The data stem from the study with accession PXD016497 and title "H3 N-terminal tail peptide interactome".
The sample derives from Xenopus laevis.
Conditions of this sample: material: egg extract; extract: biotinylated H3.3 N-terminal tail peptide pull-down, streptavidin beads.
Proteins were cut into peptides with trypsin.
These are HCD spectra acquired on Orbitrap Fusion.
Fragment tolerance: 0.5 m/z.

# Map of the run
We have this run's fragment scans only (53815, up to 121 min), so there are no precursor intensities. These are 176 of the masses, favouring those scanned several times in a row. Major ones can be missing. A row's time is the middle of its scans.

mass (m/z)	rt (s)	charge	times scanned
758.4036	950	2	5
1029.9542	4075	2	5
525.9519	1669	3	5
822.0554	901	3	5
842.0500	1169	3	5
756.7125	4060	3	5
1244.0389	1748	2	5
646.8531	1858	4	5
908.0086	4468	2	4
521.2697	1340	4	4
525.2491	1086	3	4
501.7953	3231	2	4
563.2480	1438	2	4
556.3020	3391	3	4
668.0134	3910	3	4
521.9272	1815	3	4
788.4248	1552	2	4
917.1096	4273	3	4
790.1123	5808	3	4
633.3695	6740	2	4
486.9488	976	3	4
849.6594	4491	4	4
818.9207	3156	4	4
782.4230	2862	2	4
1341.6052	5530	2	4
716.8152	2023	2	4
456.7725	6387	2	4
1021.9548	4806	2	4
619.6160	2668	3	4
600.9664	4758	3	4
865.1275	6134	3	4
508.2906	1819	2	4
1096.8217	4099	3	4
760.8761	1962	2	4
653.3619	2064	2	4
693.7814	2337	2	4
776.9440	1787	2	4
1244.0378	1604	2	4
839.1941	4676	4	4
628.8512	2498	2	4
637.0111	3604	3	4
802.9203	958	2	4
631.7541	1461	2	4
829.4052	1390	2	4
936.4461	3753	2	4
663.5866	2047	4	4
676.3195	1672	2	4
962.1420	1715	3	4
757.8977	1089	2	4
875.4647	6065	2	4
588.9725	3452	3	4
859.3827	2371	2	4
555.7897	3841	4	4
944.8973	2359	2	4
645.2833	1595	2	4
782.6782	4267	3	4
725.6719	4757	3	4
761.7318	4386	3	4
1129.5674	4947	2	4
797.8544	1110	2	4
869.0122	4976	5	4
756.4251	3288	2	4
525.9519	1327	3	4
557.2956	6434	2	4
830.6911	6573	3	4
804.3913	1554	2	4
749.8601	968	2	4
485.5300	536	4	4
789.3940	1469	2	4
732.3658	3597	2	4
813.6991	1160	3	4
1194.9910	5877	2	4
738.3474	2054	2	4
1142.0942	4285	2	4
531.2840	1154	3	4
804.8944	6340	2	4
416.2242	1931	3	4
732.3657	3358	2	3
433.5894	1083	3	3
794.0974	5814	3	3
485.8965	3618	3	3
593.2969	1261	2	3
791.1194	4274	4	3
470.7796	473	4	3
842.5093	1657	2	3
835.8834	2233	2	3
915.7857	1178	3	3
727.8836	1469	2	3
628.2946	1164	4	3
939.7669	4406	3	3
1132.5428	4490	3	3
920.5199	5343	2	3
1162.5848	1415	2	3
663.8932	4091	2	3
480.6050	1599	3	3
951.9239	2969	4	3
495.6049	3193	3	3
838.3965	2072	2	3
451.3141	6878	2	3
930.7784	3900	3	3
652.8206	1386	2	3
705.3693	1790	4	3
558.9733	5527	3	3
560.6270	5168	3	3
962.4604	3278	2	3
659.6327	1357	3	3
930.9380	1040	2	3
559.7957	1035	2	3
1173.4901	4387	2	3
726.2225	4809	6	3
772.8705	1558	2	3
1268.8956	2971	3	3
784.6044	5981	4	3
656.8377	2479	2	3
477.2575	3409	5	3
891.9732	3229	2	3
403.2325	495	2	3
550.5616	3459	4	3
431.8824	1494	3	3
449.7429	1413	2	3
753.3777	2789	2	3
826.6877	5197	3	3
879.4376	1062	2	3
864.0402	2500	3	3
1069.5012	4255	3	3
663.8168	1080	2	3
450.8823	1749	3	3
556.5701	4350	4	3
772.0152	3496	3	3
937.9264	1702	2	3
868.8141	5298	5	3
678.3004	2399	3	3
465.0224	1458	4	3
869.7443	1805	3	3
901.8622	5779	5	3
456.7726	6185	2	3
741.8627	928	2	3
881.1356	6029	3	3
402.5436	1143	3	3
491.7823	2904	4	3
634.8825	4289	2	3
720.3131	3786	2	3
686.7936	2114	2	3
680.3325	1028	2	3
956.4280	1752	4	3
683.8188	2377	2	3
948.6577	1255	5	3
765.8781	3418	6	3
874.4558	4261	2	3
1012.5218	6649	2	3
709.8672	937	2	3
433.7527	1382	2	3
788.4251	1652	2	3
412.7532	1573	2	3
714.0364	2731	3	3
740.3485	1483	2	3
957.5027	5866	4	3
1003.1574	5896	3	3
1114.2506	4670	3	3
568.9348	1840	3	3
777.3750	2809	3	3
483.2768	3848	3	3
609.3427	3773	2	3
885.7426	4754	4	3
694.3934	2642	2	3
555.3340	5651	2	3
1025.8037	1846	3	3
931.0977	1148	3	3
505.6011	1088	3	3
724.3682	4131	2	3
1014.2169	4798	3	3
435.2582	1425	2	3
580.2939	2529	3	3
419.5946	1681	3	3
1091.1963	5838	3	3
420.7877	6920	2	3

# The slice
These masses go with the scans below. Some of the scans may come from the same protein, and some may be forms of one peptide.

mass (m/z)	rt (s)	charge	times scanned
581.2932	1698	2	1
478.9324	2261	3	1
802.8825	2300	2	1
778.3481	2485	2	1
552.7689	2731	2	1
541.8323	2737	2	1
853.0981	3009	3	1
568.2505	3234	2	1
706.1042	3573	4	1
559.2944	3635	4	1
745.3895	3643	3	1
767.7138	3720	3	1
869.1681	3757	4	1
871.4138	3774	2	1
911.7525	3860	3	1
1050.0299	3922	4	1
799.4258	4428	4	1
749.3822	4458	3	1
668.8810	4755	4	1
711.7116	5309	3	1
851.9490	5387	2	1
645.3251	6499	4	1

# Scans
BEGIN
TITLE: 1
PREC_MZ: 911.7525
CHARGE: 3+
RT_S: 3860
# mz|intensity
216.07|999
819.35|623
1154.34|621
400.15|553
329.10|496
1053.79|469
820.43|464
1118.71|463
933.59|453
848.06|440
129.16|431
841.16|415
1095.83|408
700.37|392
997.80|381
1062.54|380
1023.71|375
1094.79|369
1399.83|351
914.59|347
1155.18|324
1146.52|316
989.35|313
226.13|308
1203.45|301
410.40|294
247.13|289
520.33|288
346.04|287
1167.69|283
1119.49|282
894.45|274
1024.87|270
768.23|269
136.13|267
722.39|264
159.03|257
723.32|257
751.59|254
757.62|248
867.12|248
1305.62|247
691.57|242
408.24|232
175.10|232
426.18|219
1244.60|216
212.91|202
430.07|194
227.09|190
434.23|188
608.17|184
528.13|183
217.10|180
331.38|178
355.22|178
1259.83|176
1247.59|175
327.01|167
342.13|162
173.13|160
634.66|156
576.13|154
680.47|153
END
Top hit: TNIALEES(ph)DNEDLFENPPPKPQR, 85%; or none of these, 15%
Peak identities: 175.10 = y1, 528.13 = y4, 722.39 = y6, 819.35 = y7, 410.40 = y7^2, 933.59 = y8, 1062.54 = y9, 841.16 = y14^2, 1203.45 = y20^2, 1259.83 = y21^2, 216.07 = b2, 329.10 = b3, 1305.62 = y11-17, 400.15 = y3 or b4, 1118.71 = b20-98^2 or y19-98^2, 1167.69 = y19^2 or b20^2

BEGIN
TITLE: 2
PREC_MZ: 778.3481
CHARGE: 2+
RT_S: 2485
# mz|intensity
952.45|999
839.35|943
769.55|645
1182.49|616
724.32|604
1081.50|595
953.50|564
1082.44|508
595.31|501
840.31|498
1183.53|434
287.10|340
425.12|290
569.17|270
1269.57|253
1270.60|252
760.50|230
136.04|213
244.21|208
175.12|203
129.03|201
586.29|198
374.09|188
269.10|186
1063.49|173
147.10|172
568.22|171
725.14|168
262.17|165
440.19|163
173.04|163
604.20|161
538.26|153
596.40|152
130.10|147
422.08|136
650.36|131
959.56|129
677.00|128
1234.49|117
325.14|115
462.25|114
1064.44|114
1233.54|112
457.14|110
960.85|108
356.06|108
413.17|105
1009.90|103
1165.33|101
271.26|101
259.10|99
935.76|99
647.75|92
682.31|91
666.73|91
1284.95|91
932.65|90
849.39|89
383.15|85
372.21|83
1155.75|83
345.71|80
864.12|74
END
Top hit: N(deam)GNSTEIDEGLYSR, 98%
Peak identities: 175.12 = y1, 262.17 = y2, 425.12 = y3, 538.26 = y4, 595.31 = y5, 724.32 = y6, 839.35 = y7, 952.45 = y8, 1081.50 = y9, 1182.49 = y10, 1269.57 = y11, 173.04 = b2, 287.10 = b3, 374.09 = b4, 604.20 = b6, 1063.49 = y9-18, 269.10 = b3-18, 356.06 = b4-18, 457.14 = b5-18, 259.10 = a3, 769.55 = precursor-18^2, 136.04 = Y immonium, 596.40 = y5 iso1, 725.14 = y6 iso1, 840.31 = y7 iso1, 953.50 = y8 iso1, 1082.44 = y9 iso1, 1183.53 = y10 iso1, 1270.60 = y11 iso1

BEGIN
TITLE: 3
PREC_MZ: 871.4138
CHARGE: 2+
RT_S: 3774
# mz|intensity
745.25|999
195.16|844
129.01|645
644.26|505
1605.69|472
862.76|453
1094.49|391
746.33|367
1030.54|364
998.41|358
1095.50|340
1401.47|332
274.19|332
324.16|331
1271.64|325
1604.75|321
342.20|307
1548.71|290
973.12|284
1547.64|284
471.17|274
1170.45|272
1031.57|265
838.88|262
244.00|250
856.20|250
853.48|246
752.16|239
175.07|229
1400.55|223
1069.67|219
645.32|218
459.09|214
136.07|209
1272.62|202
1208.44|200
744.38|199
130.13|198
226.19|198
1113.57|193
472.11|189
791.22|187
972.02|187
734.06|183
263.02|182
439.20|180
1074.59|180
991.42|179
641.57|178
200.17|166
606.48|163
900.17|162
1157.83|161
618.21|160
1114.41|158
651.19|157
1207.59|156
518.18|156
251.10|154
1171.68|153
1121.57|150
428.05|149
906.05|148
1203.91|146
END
Top hit: HGFETGDFVTFTEVR, 99%
Peak identities: 175.07 = y1, 274.19 = y2, 998.41 = y8, 1113.57 = y9, 1170.45 = y10, 1271.64 = y11, 1400.55 = y12, 1547.64 = y13, 1604.75 = y14, 195.16 = b2, 342.20 = b3, 471.17 = b4, 744.38 = b7, 324.16 = b3-18, 862.76 = precursor-18^2, 1114.41 = y9 iso1, 1272.62 = y11 iso1, 1548.71 = y13 iso1

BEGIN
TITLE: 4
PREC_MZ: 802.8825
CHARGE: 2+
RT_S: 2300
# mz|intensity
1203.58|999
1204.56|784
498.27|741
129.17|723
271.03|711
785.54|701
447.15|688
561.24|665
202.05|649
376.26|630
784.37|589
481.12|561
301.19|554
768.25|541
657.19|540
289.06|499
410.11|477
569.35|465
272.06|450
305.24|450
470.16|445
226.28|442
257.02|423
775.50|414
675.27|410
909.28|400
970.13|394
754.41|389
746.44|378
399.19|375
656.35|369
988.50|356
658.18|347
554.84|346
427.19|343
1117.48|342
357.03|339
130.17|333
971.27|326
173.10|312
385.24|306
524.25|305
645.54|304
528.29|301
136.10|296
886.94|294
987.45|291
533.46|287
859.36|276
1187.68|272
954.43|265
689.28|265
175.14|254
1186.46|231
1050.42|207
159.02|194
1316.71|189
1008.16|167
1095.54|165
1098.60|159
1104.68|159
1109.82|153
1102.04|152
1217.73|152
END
Top hit: SNSISEQLANPDMAK, 99%
Peak identities: 561.24 = y5, 675.27 = y6, 987.45 = y9, 1203.58 = y11, 1316.71 = y12, 202.05 = b2, 289.06 = b3, 1186.46 = y11-17, 271.03 = b3-18, 746.44 = y7 or b7, 859.36 = y8 or b8, 1204.56 = y11 iso1

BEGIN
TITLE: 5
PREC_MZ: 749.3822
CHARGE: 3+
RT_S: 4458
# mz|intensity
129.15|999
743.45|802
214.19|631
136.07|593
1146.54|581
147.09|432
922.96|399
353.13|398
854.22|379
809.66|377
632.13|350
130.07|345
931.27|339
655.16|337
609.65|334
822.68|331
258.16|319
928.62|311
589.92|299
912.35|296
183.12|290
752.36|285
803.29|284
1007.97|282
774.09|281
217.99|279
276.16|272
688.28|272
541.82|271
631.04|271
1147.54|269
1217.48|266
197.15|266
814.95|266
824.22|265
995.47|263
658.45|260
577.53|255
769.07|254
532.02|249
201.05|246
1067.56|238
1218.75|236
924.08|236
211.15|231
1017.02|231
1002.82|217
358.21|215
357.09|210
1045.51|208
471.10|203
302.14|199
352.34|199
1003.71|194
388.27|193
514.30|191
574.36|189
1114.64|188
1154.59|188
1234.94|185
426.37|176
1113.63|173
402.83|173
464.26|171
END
Top hit: QIQQMADDVATELDKQLTAK, 99%
Peak identities: 147.09 = y1, 217.99 = y2, 688.28 = y6, 803.29 = y7, 1045.51 = y9, 1146.54 = y10, 1217.48 = y11, 609.65 = y11^2, 774.09 = y14^2, 809.66 = y15^2, 1002.82 = y18^2, 129.15 = y1-18, 201.05 = y2-17, 302.14 = y3-17, 353.13 = b3-17, 912.35 = b8-18, 541.82 = b10-18^2, 214.19 = a2, 743.45 = precursor-18^3, 1147.54 = y10 iso1

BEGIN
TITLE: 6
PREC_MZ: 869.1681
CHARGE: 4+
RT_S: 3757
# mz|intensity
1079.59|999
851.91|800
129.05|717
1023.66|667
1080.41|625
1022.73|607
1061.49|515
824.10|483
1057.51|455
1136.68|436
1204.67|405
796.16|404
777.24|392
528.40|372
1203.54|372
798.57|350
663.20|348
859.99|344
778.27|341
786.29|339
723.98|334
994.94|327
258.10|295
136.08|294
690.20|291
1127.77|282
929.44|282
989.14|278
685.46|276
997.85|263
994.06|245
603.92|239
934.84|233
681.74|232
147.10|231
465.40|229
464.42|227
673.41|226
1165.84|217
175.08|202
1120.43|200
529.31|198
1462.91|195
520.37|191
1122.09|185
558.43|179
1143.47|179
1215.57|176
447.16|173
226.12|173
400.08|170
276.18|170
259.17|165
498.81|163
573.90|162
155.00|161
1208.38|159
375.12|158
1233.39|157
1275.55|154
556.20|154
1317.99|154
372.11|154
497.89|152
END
Top hit: TNRLAELEEFINGPNNAHIQQVGDRCYDEK, 90%
Peak identities: 147.10 = y1, 276.18 = y2, 796.16 = y13^2, 994.06 = y17^2, 663.20 = y17^3, 1022.73 = y18^2, 1079.59 = y19^2, 372.11 = b3, 556.20 = b5, 685.46 = b6, 798.57 = b7, 400.08 = b7^2, 464.42 = b8^2, 1203.54 = b10, 129.05 = y1-18, 258.10 = y2-18, 136.08 = Y immonium

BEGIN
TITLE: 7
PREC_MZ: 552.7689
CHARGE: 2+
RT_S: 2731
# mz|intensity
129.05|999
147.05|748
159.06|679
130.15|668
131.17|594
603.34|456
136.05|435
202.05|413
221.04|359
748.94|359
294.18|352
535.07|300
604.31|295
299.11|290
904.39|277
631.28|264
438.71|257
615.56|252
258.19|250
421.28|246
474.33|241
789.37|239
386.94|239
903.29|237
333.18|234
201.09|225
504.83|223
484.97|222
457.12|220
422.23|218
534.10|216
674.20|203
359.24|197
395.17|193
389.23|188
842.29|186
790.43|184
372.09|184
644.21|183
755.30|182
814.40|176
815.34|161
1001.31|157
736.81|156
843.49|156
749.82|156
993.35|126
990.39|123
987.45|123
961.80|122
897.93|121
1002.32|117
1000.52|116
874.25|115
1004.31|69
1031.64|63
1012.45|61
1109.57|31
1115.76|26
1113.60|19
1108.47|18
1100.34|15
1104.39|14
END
Top hit: NSNWEDLVK, 99%
Peak identities: 147.05 = y1, 359.24 = y3, 474.33 = y4, 603.34 = y5, 789.37 = y6, 395.17 = y6^2, 903.29 = y7, 990.39 = y8, 202.05 = b2, 631.28 = b5, 129.05 = y1-18, 299.11 = b3-17, 842.29 = b7-17, 159.06 = W immonium

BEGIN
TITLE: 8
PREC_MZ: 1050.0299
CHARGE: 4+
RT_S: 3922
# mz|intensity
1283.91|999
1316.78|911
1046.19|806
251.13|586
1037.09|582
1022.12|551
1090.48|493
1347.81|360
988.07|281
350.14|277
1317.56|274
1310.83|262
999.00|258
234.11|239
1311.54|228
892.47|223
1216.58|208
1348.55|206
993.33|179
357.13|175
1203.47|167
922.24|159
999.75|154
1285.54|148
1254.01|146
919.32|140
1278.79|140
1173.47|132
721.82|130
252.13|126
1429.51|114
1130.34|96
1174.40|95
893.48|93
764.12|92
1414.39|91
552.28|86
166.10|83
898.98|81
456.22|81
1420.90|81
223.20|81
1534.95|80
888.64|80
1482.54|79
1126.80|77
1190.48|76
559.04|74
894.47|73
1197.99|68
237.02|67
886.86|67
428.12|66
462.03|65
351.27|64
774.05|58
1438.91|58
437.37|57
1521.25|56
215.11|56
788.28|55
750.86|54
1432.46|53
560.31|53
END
Top hit: IHVSDQEIQNAHASLDDNRLEELKHTLPTPESLGSFR, 90%
Peak identities: 892.47 = y8, 993.33 = y9, 1090.48 = y10, 1203.47 = y11, 1130.34 = y30^3, 1173.47 = y31^3, 1316.78 = y35^3, 251.13 = b2, 350.14 = b3, 437.37 = b4, 552.28 = b5, 922.24 = b8, 462.03 = b8^2, 999.00 = b26^3, 223.20 = a2, 351.27 = b3 iso1, 893.48 = y8 iso1

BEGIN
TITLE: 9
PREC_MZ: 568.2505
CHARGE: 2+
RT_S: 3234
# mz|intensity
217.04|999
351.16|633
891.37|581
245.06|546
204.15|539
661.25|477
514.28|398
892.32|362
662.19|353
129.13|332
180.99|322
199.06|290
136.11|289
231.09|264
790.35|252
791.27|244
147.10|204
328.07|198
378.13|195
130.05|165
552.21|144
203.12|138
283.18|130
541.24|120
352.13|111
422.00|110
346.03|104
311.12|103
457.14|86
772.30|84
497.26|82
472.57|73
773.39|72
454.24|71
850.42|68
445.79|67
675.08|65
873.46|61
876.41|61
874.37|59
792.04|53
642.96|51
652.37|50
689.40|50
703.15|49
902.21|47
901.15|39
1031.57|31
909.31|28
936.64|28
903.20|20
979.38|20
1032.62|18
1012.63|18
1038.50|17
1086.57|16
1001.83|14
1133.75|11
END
Top hit: DETEFYFGK, 99%
Peak identities: 147.10 = y1, 204.15 = y2, 351.16 = y3, 514.28 = y4, 661.25 = y5, 790.35 = y6, 891.37 = y7, 245.06 = b2, 346.03 = b3, 129.13 = y1-18, 497.26 = y4-17, 772.30 = y6-18, 873.46 = y7-18, 328.07 = b3-18, 457.14 = b4-18, 217.04 = a2, 136.11 = Y immonium, 352.13 = y3 iso1, 892.32 = y7 iso1

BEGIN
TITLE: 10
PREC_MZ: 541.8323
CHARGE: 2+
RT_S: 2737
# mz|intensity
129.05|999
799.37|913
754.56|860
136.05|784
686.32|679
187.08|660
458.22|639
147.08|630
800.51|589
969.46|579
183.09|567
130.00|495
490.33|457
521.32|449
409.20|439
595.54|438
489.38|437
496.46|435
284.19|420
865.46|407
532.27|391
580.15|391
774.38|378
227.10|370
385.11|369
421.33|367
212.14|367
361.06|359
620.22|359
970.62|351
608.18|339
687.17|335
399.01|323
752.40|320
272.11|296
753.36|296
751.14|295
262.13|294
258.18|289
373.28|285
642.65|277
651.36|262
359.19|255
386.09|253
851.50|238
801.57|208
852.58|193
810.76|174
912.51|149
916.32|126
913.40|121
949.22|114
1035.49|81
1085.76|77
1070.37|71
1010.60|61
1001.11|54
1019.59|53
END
Top hit: LGILNNPTIK, 99%
Peak identities: 147.08 = y1, 361.06 = y3, 458.22 = y4, 686.32 = y6, 799.37 = y7, 912.51 = y8, 969.46 = y9, 284.19 = b3, 129.05 = y1-18, 687.17 = y6 iso1, 800.51 = y7 iso1, 970.62 = y9 iso1

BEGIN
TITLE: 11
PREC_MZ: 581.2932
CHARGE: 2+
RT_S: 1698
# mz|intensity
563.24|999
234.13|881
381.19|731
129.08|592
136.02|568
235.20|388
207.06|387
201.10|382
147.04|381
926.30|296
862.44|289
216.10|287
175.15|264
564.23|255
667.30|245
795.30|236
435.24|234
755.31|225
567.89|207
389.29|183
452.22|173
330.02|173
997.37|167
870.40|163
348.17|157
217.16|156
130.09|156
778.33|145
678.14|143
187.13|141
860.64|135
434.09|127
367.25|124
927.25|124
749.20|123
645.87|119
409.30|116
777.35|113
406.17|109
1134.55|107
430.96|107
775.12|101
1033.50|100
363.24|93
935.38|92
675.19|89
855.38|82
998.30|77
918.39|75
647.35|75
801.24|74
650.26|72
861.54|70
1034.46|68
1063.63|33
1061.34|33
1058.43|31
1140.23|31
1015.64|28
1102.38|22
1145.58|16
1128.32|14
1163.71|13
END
Top hit: unidentified

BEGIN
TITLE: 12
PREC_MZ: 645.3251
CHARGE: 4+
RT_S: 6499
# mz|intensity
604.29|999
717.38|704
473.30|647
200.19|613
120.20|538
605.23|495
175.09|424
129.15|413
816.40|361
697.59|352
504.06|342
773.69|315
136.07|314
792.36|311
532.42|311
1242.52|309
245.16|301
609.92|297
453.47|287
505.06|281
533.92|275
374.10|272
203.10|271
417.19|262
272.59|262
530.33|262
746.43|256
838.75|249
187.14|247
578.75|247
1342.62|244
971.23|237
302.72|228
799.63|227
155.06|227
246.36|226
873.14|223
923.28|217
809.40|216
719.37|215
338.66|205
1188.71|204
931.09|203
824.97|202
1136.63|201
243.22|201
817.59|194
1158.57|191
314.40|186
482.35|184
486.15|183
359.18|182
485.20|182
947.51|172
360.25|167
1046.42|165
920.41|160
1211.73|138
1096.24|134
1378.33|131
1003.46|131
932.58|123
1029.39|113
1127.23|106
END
Top hit: TTEQDLKDYFSTFGEVIMVQVK, 90%
Peak identities: 374.10 = y3, 473.30 = y4, 604.29 = y5, 302.72 = y5^2, 717.38 = y6, 359.18 = y6^2, 1188.71 = y20^2, 203.10 = b2, 129.15 = y1-18, 175.09 = a2, 816.40 = b7 or y7, 120.20 = F immonium, 136.07 = Y immonium, 605.23 = y5 iso1

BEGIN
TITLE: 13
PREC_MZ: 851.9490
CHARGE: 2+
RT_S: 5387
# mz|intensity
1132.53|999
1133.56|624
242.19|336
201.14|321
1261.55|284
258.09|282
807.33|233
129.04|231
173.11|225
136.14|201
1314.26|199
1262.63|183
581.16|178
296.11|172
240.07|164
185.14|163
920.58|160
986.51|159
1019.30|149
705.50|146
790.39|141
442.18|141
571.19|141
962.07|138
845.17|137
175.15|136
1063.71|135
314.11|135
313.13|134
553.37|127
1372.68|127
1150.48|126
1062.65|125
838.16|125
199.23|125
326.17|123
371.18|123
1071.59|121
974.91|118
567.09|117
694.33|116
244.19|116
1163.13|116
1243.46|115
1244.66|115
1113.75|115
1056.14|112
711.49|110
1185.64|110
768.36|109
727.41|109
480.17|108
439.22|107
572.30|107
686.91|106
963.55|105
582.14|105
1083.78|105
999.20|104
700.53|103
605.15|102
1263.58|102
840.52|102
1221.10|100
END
Top hit: EALQEPDILITDFAK, 99%
Peak identities: 480.17 = y4, 581.16 = y5, 694.33 = y6, 807.33 = y7, 920.58 = y8, 1132.53 = y10, 1261.55 = y11, 201.14 = b2, 314.11 = b3, 442.18 = b4, 571.19 = b5, 129.04 = y1-18, 790.39 = y7-17, 296.11 = b3-18, 173.11 = a2, 1133.56 = y10 iso1, 1262.63 = y11 iso1

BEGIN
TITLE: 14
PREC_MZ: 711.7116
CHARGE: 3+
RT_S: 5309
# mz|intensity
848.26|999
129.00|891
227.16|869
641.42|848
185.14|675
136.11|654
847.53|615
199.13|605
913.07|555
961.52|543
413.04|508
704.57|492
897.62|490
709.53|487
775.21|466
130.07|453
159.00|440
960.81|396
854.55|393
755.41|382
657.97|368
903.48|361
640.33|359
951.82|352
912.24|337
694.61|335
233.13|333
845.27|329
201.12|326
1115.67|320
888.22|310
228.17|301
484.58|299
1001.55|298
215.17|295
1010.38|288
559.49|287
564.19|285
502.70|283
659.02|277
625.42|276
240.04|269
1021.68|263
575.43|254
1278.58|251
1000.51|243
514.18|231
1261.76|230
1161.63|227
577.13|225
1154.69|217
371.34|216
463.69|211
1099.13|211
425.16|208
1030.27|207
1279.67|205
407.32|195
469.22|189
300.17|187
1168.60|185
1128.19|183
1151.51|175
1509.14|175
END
Top hit: IVPEWTEYDTEIRQLLK, 99%
Peak identities: 1115.67 = y9, 1278.58 = y10, 640.33 = y10^2, 704.57 = y11^2, 848.26 = y13^2, 912.24 = y14^2, 960.81 = y15^2, 641.42 = y15^3, 1010.38 = y16^2, 625.42 = b5, 129.00 = y1-18, 1261.76 = y10-17, 1001.55 = y16-18^2, 185.14 = a2, 1000.51 = y8 or b8-18, 136.11 = Y immonium, 159.00 = W immonium, 1279.67 = y10 iso1

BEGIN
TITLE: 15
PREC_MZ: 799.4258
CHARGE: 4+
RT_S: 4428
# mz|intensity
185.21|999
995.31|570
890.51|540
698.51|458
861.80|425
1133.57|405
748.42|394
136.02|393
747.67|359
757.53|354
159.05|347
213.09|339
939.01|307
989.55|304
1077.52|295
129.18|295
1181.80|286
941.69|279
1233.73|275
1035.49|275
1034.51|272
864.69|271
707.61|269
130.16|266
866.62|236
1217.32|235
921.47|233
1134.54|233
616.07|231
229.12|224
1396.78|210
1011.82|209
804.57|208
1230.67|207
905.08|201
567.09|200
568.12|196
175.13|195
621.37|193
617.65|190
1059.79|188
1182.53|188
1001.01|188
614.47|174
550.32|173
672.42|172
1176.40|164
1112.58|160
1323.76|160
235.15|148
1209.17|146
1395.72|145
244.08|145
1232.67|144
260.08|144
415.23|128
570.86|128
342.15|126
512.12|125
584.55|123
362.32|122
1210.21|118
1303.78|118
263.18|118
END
Top hit: LVEGILHAPENGWGNLVYVVNYPKDNKR, 99%
Peak identities: 175.13 = y1, 757.53 = y6, 1034.51 = y8, 1133.57 = y9, 1232.67 = y10, 1395.72 = y11, 698.51 = y11^2, 804.57 = y13^2, 861.80 = y14^2, 1011.82 = y17^2, 1181.80 = y20^2, 1217.32 = y21^2, 995.31 = y26^3, 213.09 = b2, 342.15 = b3, 512.12 = b5, 1230.67 = b12, 616.07 = b12^2, 185.21 = a2, 136.02 = Y immonium, 159.05 = W immonium, 1134.54 = y9 iso1

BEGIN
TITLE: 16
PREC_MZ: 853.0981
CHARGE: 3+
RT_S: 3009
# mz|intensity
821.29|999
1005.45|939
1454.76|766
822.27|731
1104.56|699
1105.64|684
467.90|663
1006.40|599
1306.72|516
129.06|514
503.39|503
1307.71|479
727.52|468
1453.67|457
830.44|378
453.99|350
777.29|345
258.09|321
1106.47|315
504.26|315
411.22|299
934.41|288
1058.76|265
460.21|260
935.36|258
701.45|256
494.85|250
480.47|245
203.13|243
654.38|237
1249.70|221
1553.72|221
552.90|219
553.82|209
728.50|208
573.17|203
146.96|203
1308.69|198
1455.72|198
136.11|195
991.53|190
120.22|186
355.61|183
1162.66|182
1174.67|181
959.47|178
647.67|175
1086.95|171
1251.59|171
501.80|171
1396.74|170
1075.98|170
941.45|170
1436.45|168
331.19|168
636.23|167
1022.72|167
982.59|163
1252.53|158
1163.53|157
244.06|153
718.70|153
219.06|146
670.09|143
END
Top hit: NSRYDGQIAVFGSGFQEQLGKQK, 99%
Peak identities: 146.96 = y1, 460.21 = y4, 701.45 = y6, 830.44 = y7, 1162.66 = y10, 1249.70 = y11, 1306.72 = y12, 1453.67 = y13, 727.52 = y13^2, 777.29 = y14^2, 636.23 = b5, 821.29 = b7, 934.41 = b8, 467.90 = b8^2, 1005.45 = b9, 503.39 = b9^2, 1104.56 = b10, 552.90 = b10^2, 1251.59 = b11, 129.06 = y1-18, 258.09 = y2-17, 941.45 = y8-17, 136.11 = Y immonium, 1006.40 = b9 iso1, 1163.53 = y10 iso1, 1252.53 = b11 iso1, 1307.71 = y12 iso1

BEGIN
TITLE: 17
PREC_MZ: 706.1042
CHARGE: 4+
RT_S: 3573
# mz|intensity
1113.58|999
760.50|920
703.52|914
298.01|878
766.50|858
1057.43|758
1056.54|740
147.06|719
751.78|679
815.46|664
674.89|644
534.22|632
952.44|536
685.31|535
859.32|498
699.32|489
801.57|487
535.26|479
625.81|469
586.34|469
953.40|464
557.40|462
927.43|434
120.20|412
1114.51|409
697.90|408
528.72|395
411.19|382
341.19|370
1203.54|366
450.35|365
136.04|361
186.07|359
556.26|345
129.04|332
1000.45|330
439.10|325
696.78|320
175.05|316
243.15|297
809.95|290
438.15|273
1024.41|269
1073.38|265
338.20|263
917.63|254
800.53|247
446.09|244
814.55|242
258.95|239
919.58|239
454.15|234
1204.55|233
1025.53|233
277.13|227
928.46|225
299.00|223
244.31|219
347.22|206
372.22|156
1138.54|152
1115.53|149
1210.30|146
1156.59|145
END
Top hit: TNRLAELEEFVNGPNNAHIQQVGDR, 99%
Peak identities: 175.05 = y1, 347.22 = y3, 446.09 = y4, 815.46 = y7, 952.44 = y8, 674.89 = y12^2, 450.35 = y12^3, 703.52 = y13^2, 760.50 = y14^2, 809.95 = y15^2, 372.22 = b3, 243.15 = b4^2, 556.26 = b5, 685.31 = b6, 927.43 = b8, 1056.54 = b9, 528.72 = b9^2, 1203.54 = b10, 120.20 = F immonium, 928.46 = b8 iso1, 1204.55 = b10 iso1

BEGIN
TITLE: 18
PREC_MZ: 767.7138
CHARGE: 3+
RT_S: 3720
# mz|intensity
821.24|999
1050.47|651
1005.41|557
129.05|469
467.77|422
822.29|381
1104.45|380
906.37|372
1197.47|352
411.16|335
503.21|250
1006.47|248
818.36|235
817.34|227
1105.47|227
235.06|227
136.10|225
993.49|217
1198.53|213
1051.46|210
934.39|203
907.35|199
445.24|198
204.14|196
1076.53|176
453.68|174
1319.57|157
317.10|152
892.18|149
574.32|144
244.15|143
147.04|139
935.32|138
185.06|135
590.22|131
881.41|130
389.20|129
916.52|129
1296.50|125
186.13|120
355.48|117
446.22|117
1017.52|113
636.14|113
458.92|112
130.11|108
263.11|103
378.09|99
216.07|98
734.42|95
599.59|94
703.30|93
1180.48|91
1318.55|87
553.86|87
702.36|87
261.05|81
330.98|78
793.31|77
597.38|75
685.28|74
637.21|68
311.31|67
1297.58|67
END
Against scan 16, this peptide measures about 256.15 Da lighter. The peaks in common include that scan's b5, b7, b8, b8^2, b9, b10 and y1. Moved by the same mass: scan 16's y4 to 204.14 (y2 here), y6 to 445.24 (y4 here), y7 to 574.32 (y5 here), y10 to 906.37 (y8 here), y11 to 993.49 (y9 here).
Top hit: NSRYDGQIAVFGSGFQEQLGK, 99%
Peak identities: 147.04 = y1, 204.14 = y2, 317.10 = y3, 445.24 = y4, 574.32 = y5, 702.36 = y6, 906.37 = y8, 453.68 = y8^2, 993.49 = y9, 1197.47 = y11, 599.59 = y11^2, 1296.50 = y12, 261.05 = b4^2, 636.14 = b5, 821.24 = b7, 411.16 = b7^2, 934.39 = b8, 467.77 = b8^2, 1005.41 = b9, 1104.45 = b10, 129.05 = y1-18, 685.28 = y6-17, 1180.48 = y11-17, 590.22 = y11-18^2, 185.06 = b2-17, 793.31 = a7, 503.21 = b4-18 or b9^2, 1050.47 = y10 or y19^2, 136.10 = Y immonium, 822.29 = b7 iso1, 907.35 = y8 iso1, 935.32 = b8 iso1, 1006.47 = b9 iso1, 1105.47 = b10 iso1, 1198.53 = y11 iso1, 1297.58 = y12 iso1

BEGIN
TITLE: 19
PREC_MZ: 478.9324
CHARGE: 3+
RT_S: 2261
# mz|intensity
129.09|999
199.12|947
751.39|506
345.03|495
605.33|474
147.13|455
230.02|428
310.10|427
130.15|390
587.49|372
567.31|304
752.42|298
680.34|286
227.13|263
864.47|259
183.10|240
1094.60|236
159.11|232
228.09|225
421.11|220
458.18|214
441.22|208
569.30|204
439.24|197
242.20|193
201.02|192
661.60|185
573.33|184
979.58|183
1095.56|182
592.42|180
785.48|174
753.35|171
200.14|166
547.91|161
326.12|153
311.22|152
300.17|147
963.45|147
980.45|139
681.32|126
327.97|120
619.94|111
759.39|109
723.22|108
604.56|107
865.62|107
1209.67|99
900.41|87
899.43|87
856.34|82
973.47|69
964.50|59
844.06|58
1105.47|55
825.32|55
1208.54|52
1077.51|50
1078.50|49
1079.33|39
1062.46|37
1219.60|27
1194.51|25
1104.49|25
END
Top hit: ILNDDIALKEYK, 99%
Peak identities: 147.13 = y1, 310.10 = y2, 439.24 = y3, 567.31 = y4, 680.34 = y5, 751.39 = y6, 864.47 = y7, 979.58 = y8, 1094.60 = y9, 547.91 = y9^2, 1208.54 = y10, 661.60 = y11^2, 441.22 = y11^3, 227.13 = b2, 129.09 = y1-18, 421.11 = y3-18, 1077.51 = y9-17, 199.12 = a2, 681.32 = y5 iso1, 752.42 = y6 iso1, 865.62 = y7 iso1, 980.45 = y8 iso1, 1095.56 = y9 iso1

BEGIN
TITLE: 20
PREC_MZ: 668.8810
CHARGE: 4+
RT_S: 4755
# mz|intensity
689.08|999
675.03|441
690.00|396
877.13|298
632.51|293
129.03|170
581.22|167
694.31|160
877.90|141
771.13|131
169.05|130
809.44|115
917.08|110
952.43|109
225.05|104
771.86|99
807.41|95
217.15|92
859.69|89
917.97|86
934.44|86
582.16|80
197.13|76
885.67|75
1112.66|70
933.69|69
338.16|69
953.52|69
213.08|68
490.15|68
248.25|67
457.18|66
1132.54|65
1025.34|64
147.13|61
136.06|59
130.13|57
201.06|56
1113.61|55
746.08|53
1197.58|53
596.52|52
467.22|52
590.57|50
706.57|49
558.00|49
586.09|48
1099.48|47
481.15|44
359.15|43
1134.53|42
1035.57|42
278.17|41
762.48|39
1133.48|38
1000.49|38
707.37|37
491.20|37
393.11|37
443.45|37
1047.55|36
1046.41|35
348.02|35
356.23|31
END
Relative to scan 13, this peptide measures about 969.61 Da heavier. The peaks in common include that scan's y5, y6, y7 and y10.
Top hit: KISFKPLREALQEPDILITDFAK, 99%
Peak identities: 147.13 = y1, 581.22 = y5, 694.31 = y6, 807.41 = y7, 1035.57 = y9, 1132.54 = y10, 706.57 = b12^2, 771.13 = b13^2, 877.13 = b15^2, 933.69 = b16^2, 129.03 = y1-18, 201.06 = y2-17, 225.05 = b2-17, 952.43 = b8-18, 582.16 = y5 iso1, 1133.48 = y10 iso1

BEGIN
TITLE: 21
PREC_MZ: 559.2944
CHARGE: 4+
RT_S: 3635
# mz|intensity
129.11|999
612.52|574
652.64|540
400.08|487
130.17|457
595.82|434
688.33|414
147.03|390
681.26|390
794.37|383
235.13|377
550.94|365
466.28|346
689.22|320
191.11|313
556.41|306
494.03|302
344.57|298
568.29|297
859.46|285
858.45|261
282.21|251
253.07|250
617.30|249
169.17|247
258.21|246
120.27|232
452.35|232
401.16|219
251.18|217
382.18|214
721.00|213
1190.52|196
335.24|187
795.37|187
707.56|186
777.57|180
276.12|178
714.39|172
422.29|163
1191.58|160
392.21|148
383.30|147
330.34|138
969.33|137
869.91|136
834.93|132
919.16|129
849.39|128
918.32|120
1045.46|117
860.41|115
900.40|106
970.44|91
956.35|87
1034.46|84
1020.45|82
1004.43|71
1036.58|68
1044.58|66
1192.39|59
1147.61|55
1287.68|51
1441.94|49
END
Top hit: FDHPALLHLGFQGLHEFQK, 99%
Peak identities: 147.03 = y1, 422.29 = y3, 276.12 = y4^2, 688.33 = y5, 344.57 = y5^2, 858.45 = y7, 494.03 = y8^2, 1190.52 = y10, 595.82 = y10^2, 652.64 = y11^2, 721.00 = y12^2, 777.57 = y13^2, 556.41 = y14^3, 869.91 = y15^2, 918.32 = y16^2, 612.52 = y16^3, 400.08 = b3, 568.29 = b5, 681.26 = b6, 794.37 = b7, 466.28 = b8^2, 129.11 = y1-18, 969.33 = y8-17, 382.18 = b3-18, 235.13 = a2, 795.37 = b7 iso1, 970.44 = y8-17 iso1, 1191.58 = y10 iso1

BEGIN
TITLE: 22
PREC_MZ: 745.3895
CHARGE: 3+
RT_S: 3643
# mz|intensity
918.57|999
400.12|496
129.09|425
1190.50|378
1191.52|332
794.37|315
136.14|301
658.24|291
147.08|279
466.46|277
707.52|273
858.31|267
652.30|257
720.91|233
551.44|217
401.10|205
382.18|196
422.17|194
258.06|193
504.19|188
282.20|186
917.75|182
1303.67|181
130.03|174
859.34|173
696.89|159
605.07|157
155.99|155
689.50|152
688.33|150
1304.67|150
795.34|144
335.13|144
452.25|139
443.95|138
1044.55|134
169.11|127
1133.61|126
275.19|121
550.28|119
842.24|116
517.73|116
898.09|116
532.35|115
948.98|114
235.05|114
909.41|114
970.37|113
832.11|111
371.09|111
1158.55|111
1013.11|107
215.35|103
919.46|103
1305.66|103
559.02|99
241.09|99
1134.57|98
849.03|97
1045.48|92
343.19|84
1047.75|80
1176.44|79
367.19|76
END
Same neutral mass as scan 21, in a different charge state and at about the same time. The peaks in common include scan 21's b8^2, y1, y3, y5, y7, y10, y11^2 and y12^2.
Top hit: FDHPALLHLGFQGLHEFQK, 99%
Peak identities: 147.08 = y1, 275.19 = y2, 422.17 = y3, 688.33 = y5, 858.31 = y7, 1133.61 = y9, 1190.50 = y10, 1303.67 = y11, 652.30 = y11^2, 720.91 = y12^2, 658.24 = y17^3, 400.12 = b3, 794.37 = b7, 466.46 = b8^2, 551.44 = b10^2, 129.09 = y1-18, 258.06 = y2-17, 382.18 = b3-18, 898.09 = b16-18^2, 235.05 = a2, 1044.55 = b9 or b18^2, 795.34 = b7 iso1, 859.34 = y7 iso1, 1134.57 = y9 iso1, 1191.52 = y10 iso1, 1304.67 = y11 iso1

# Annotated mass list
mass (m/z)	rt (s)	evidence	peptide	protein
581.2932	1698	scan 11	unassigned	-
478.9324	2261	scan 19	ILNDDIALKEYK	rad23b.L
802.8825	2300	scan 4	SNSISEQLANPDMAK	fkbp15.L
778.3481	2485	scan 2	N(deam)GNSTEIDEGLYSR	uba1a
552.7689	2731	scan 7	NSNWEDLVK	a variant or close relative of cltc.S
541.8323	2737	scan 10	LGILNNPTIK	uggt2.L
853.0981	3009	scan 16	NSRYDGQIAVFGSGFQEQLGKQK	uba1a
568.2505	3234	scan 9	DETEFYFGK	rpl35a
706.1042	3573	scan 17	TNRLAELEEFVNGPNNAHIQQVGDR	cltc.S
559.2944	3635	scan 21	FDHPALLHLGFQGLHEFQK	uba1a
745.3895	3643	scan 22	FDHPALLHLGFQGLHEFQK	uba1a
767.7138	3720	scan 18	NSRYDGQIAVFGSGFQEQLGK	uba1a
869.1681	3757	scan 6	TNRLAELEEFINGPNNAHIQQVGDRCYDEK	a variant or close relative of cltc.S
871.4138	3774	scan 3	HGFETGDFVTFTEVR	uba1a
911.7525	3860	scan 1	TNIALEES(ph)DNEDLFENPPPKPQR	fkbp15.L
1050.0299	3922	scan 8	IHVSDQEIQNAHASLDDNRLEELKHTLPTPESLGSFR	uba1a
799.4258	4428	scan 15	LVEGILHAPENGWGNLVYVVNYPKDNKR	tardbp.S
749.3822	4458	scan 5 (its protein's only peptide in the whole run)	QIQQMADDVATELDKQLTAK	mrrf.L (rests on one peptide)
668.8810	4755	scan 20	KISFKPLREALQEPDILITDFAK	uba1a
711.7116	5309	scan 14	IVPEWTEYDTEIRQLLK	uggt2.L (or a close relative)
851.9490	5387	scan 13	EALQEPDILITDFAK	uba1a
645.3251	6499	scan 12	TTEQDLKDYFSTFGEVIMVQVK	tardbp.S

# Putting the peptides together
- Scans 1 and 4: 2 peptides of peptidylprolyl isomerase (fkbp15.L, A0A8J0THH7). These scans cover residues 336-350 and 1189-1211 of its 1246 residues.
- Scans 2, 3, 8, 13, 16, 18, 20, 21 and 22: 8 peptides of E1 ubiquitin-activating enzyme (uba1a, Q801S7). These scans cover residues 43-56, 239-253, 299-340, 449-471 and 808-844 of its 1059 residues.
- Scans 6, 7 and 17: 3 peptides of Clathrin heavy chain (cltc.S, A0A8J1MF51) or of its close relatives.
- Scans 10 and 14: 2 peptides of UDP-glucose ceramide glucosyltransferase-like 1 (uggt2.L, A0A1L8HH73). These scans cover residues 766-775 and 1480-1496 of its 1518 residues. 1 of the peptides could also come from a close relative.
- Scans 12 and 15: 2 peptides of TAR DNA-binding protein 43 (tardbp.S, A0A8J0TE74). These scans cover residues 61-88 and 120-141 of its 413 residues.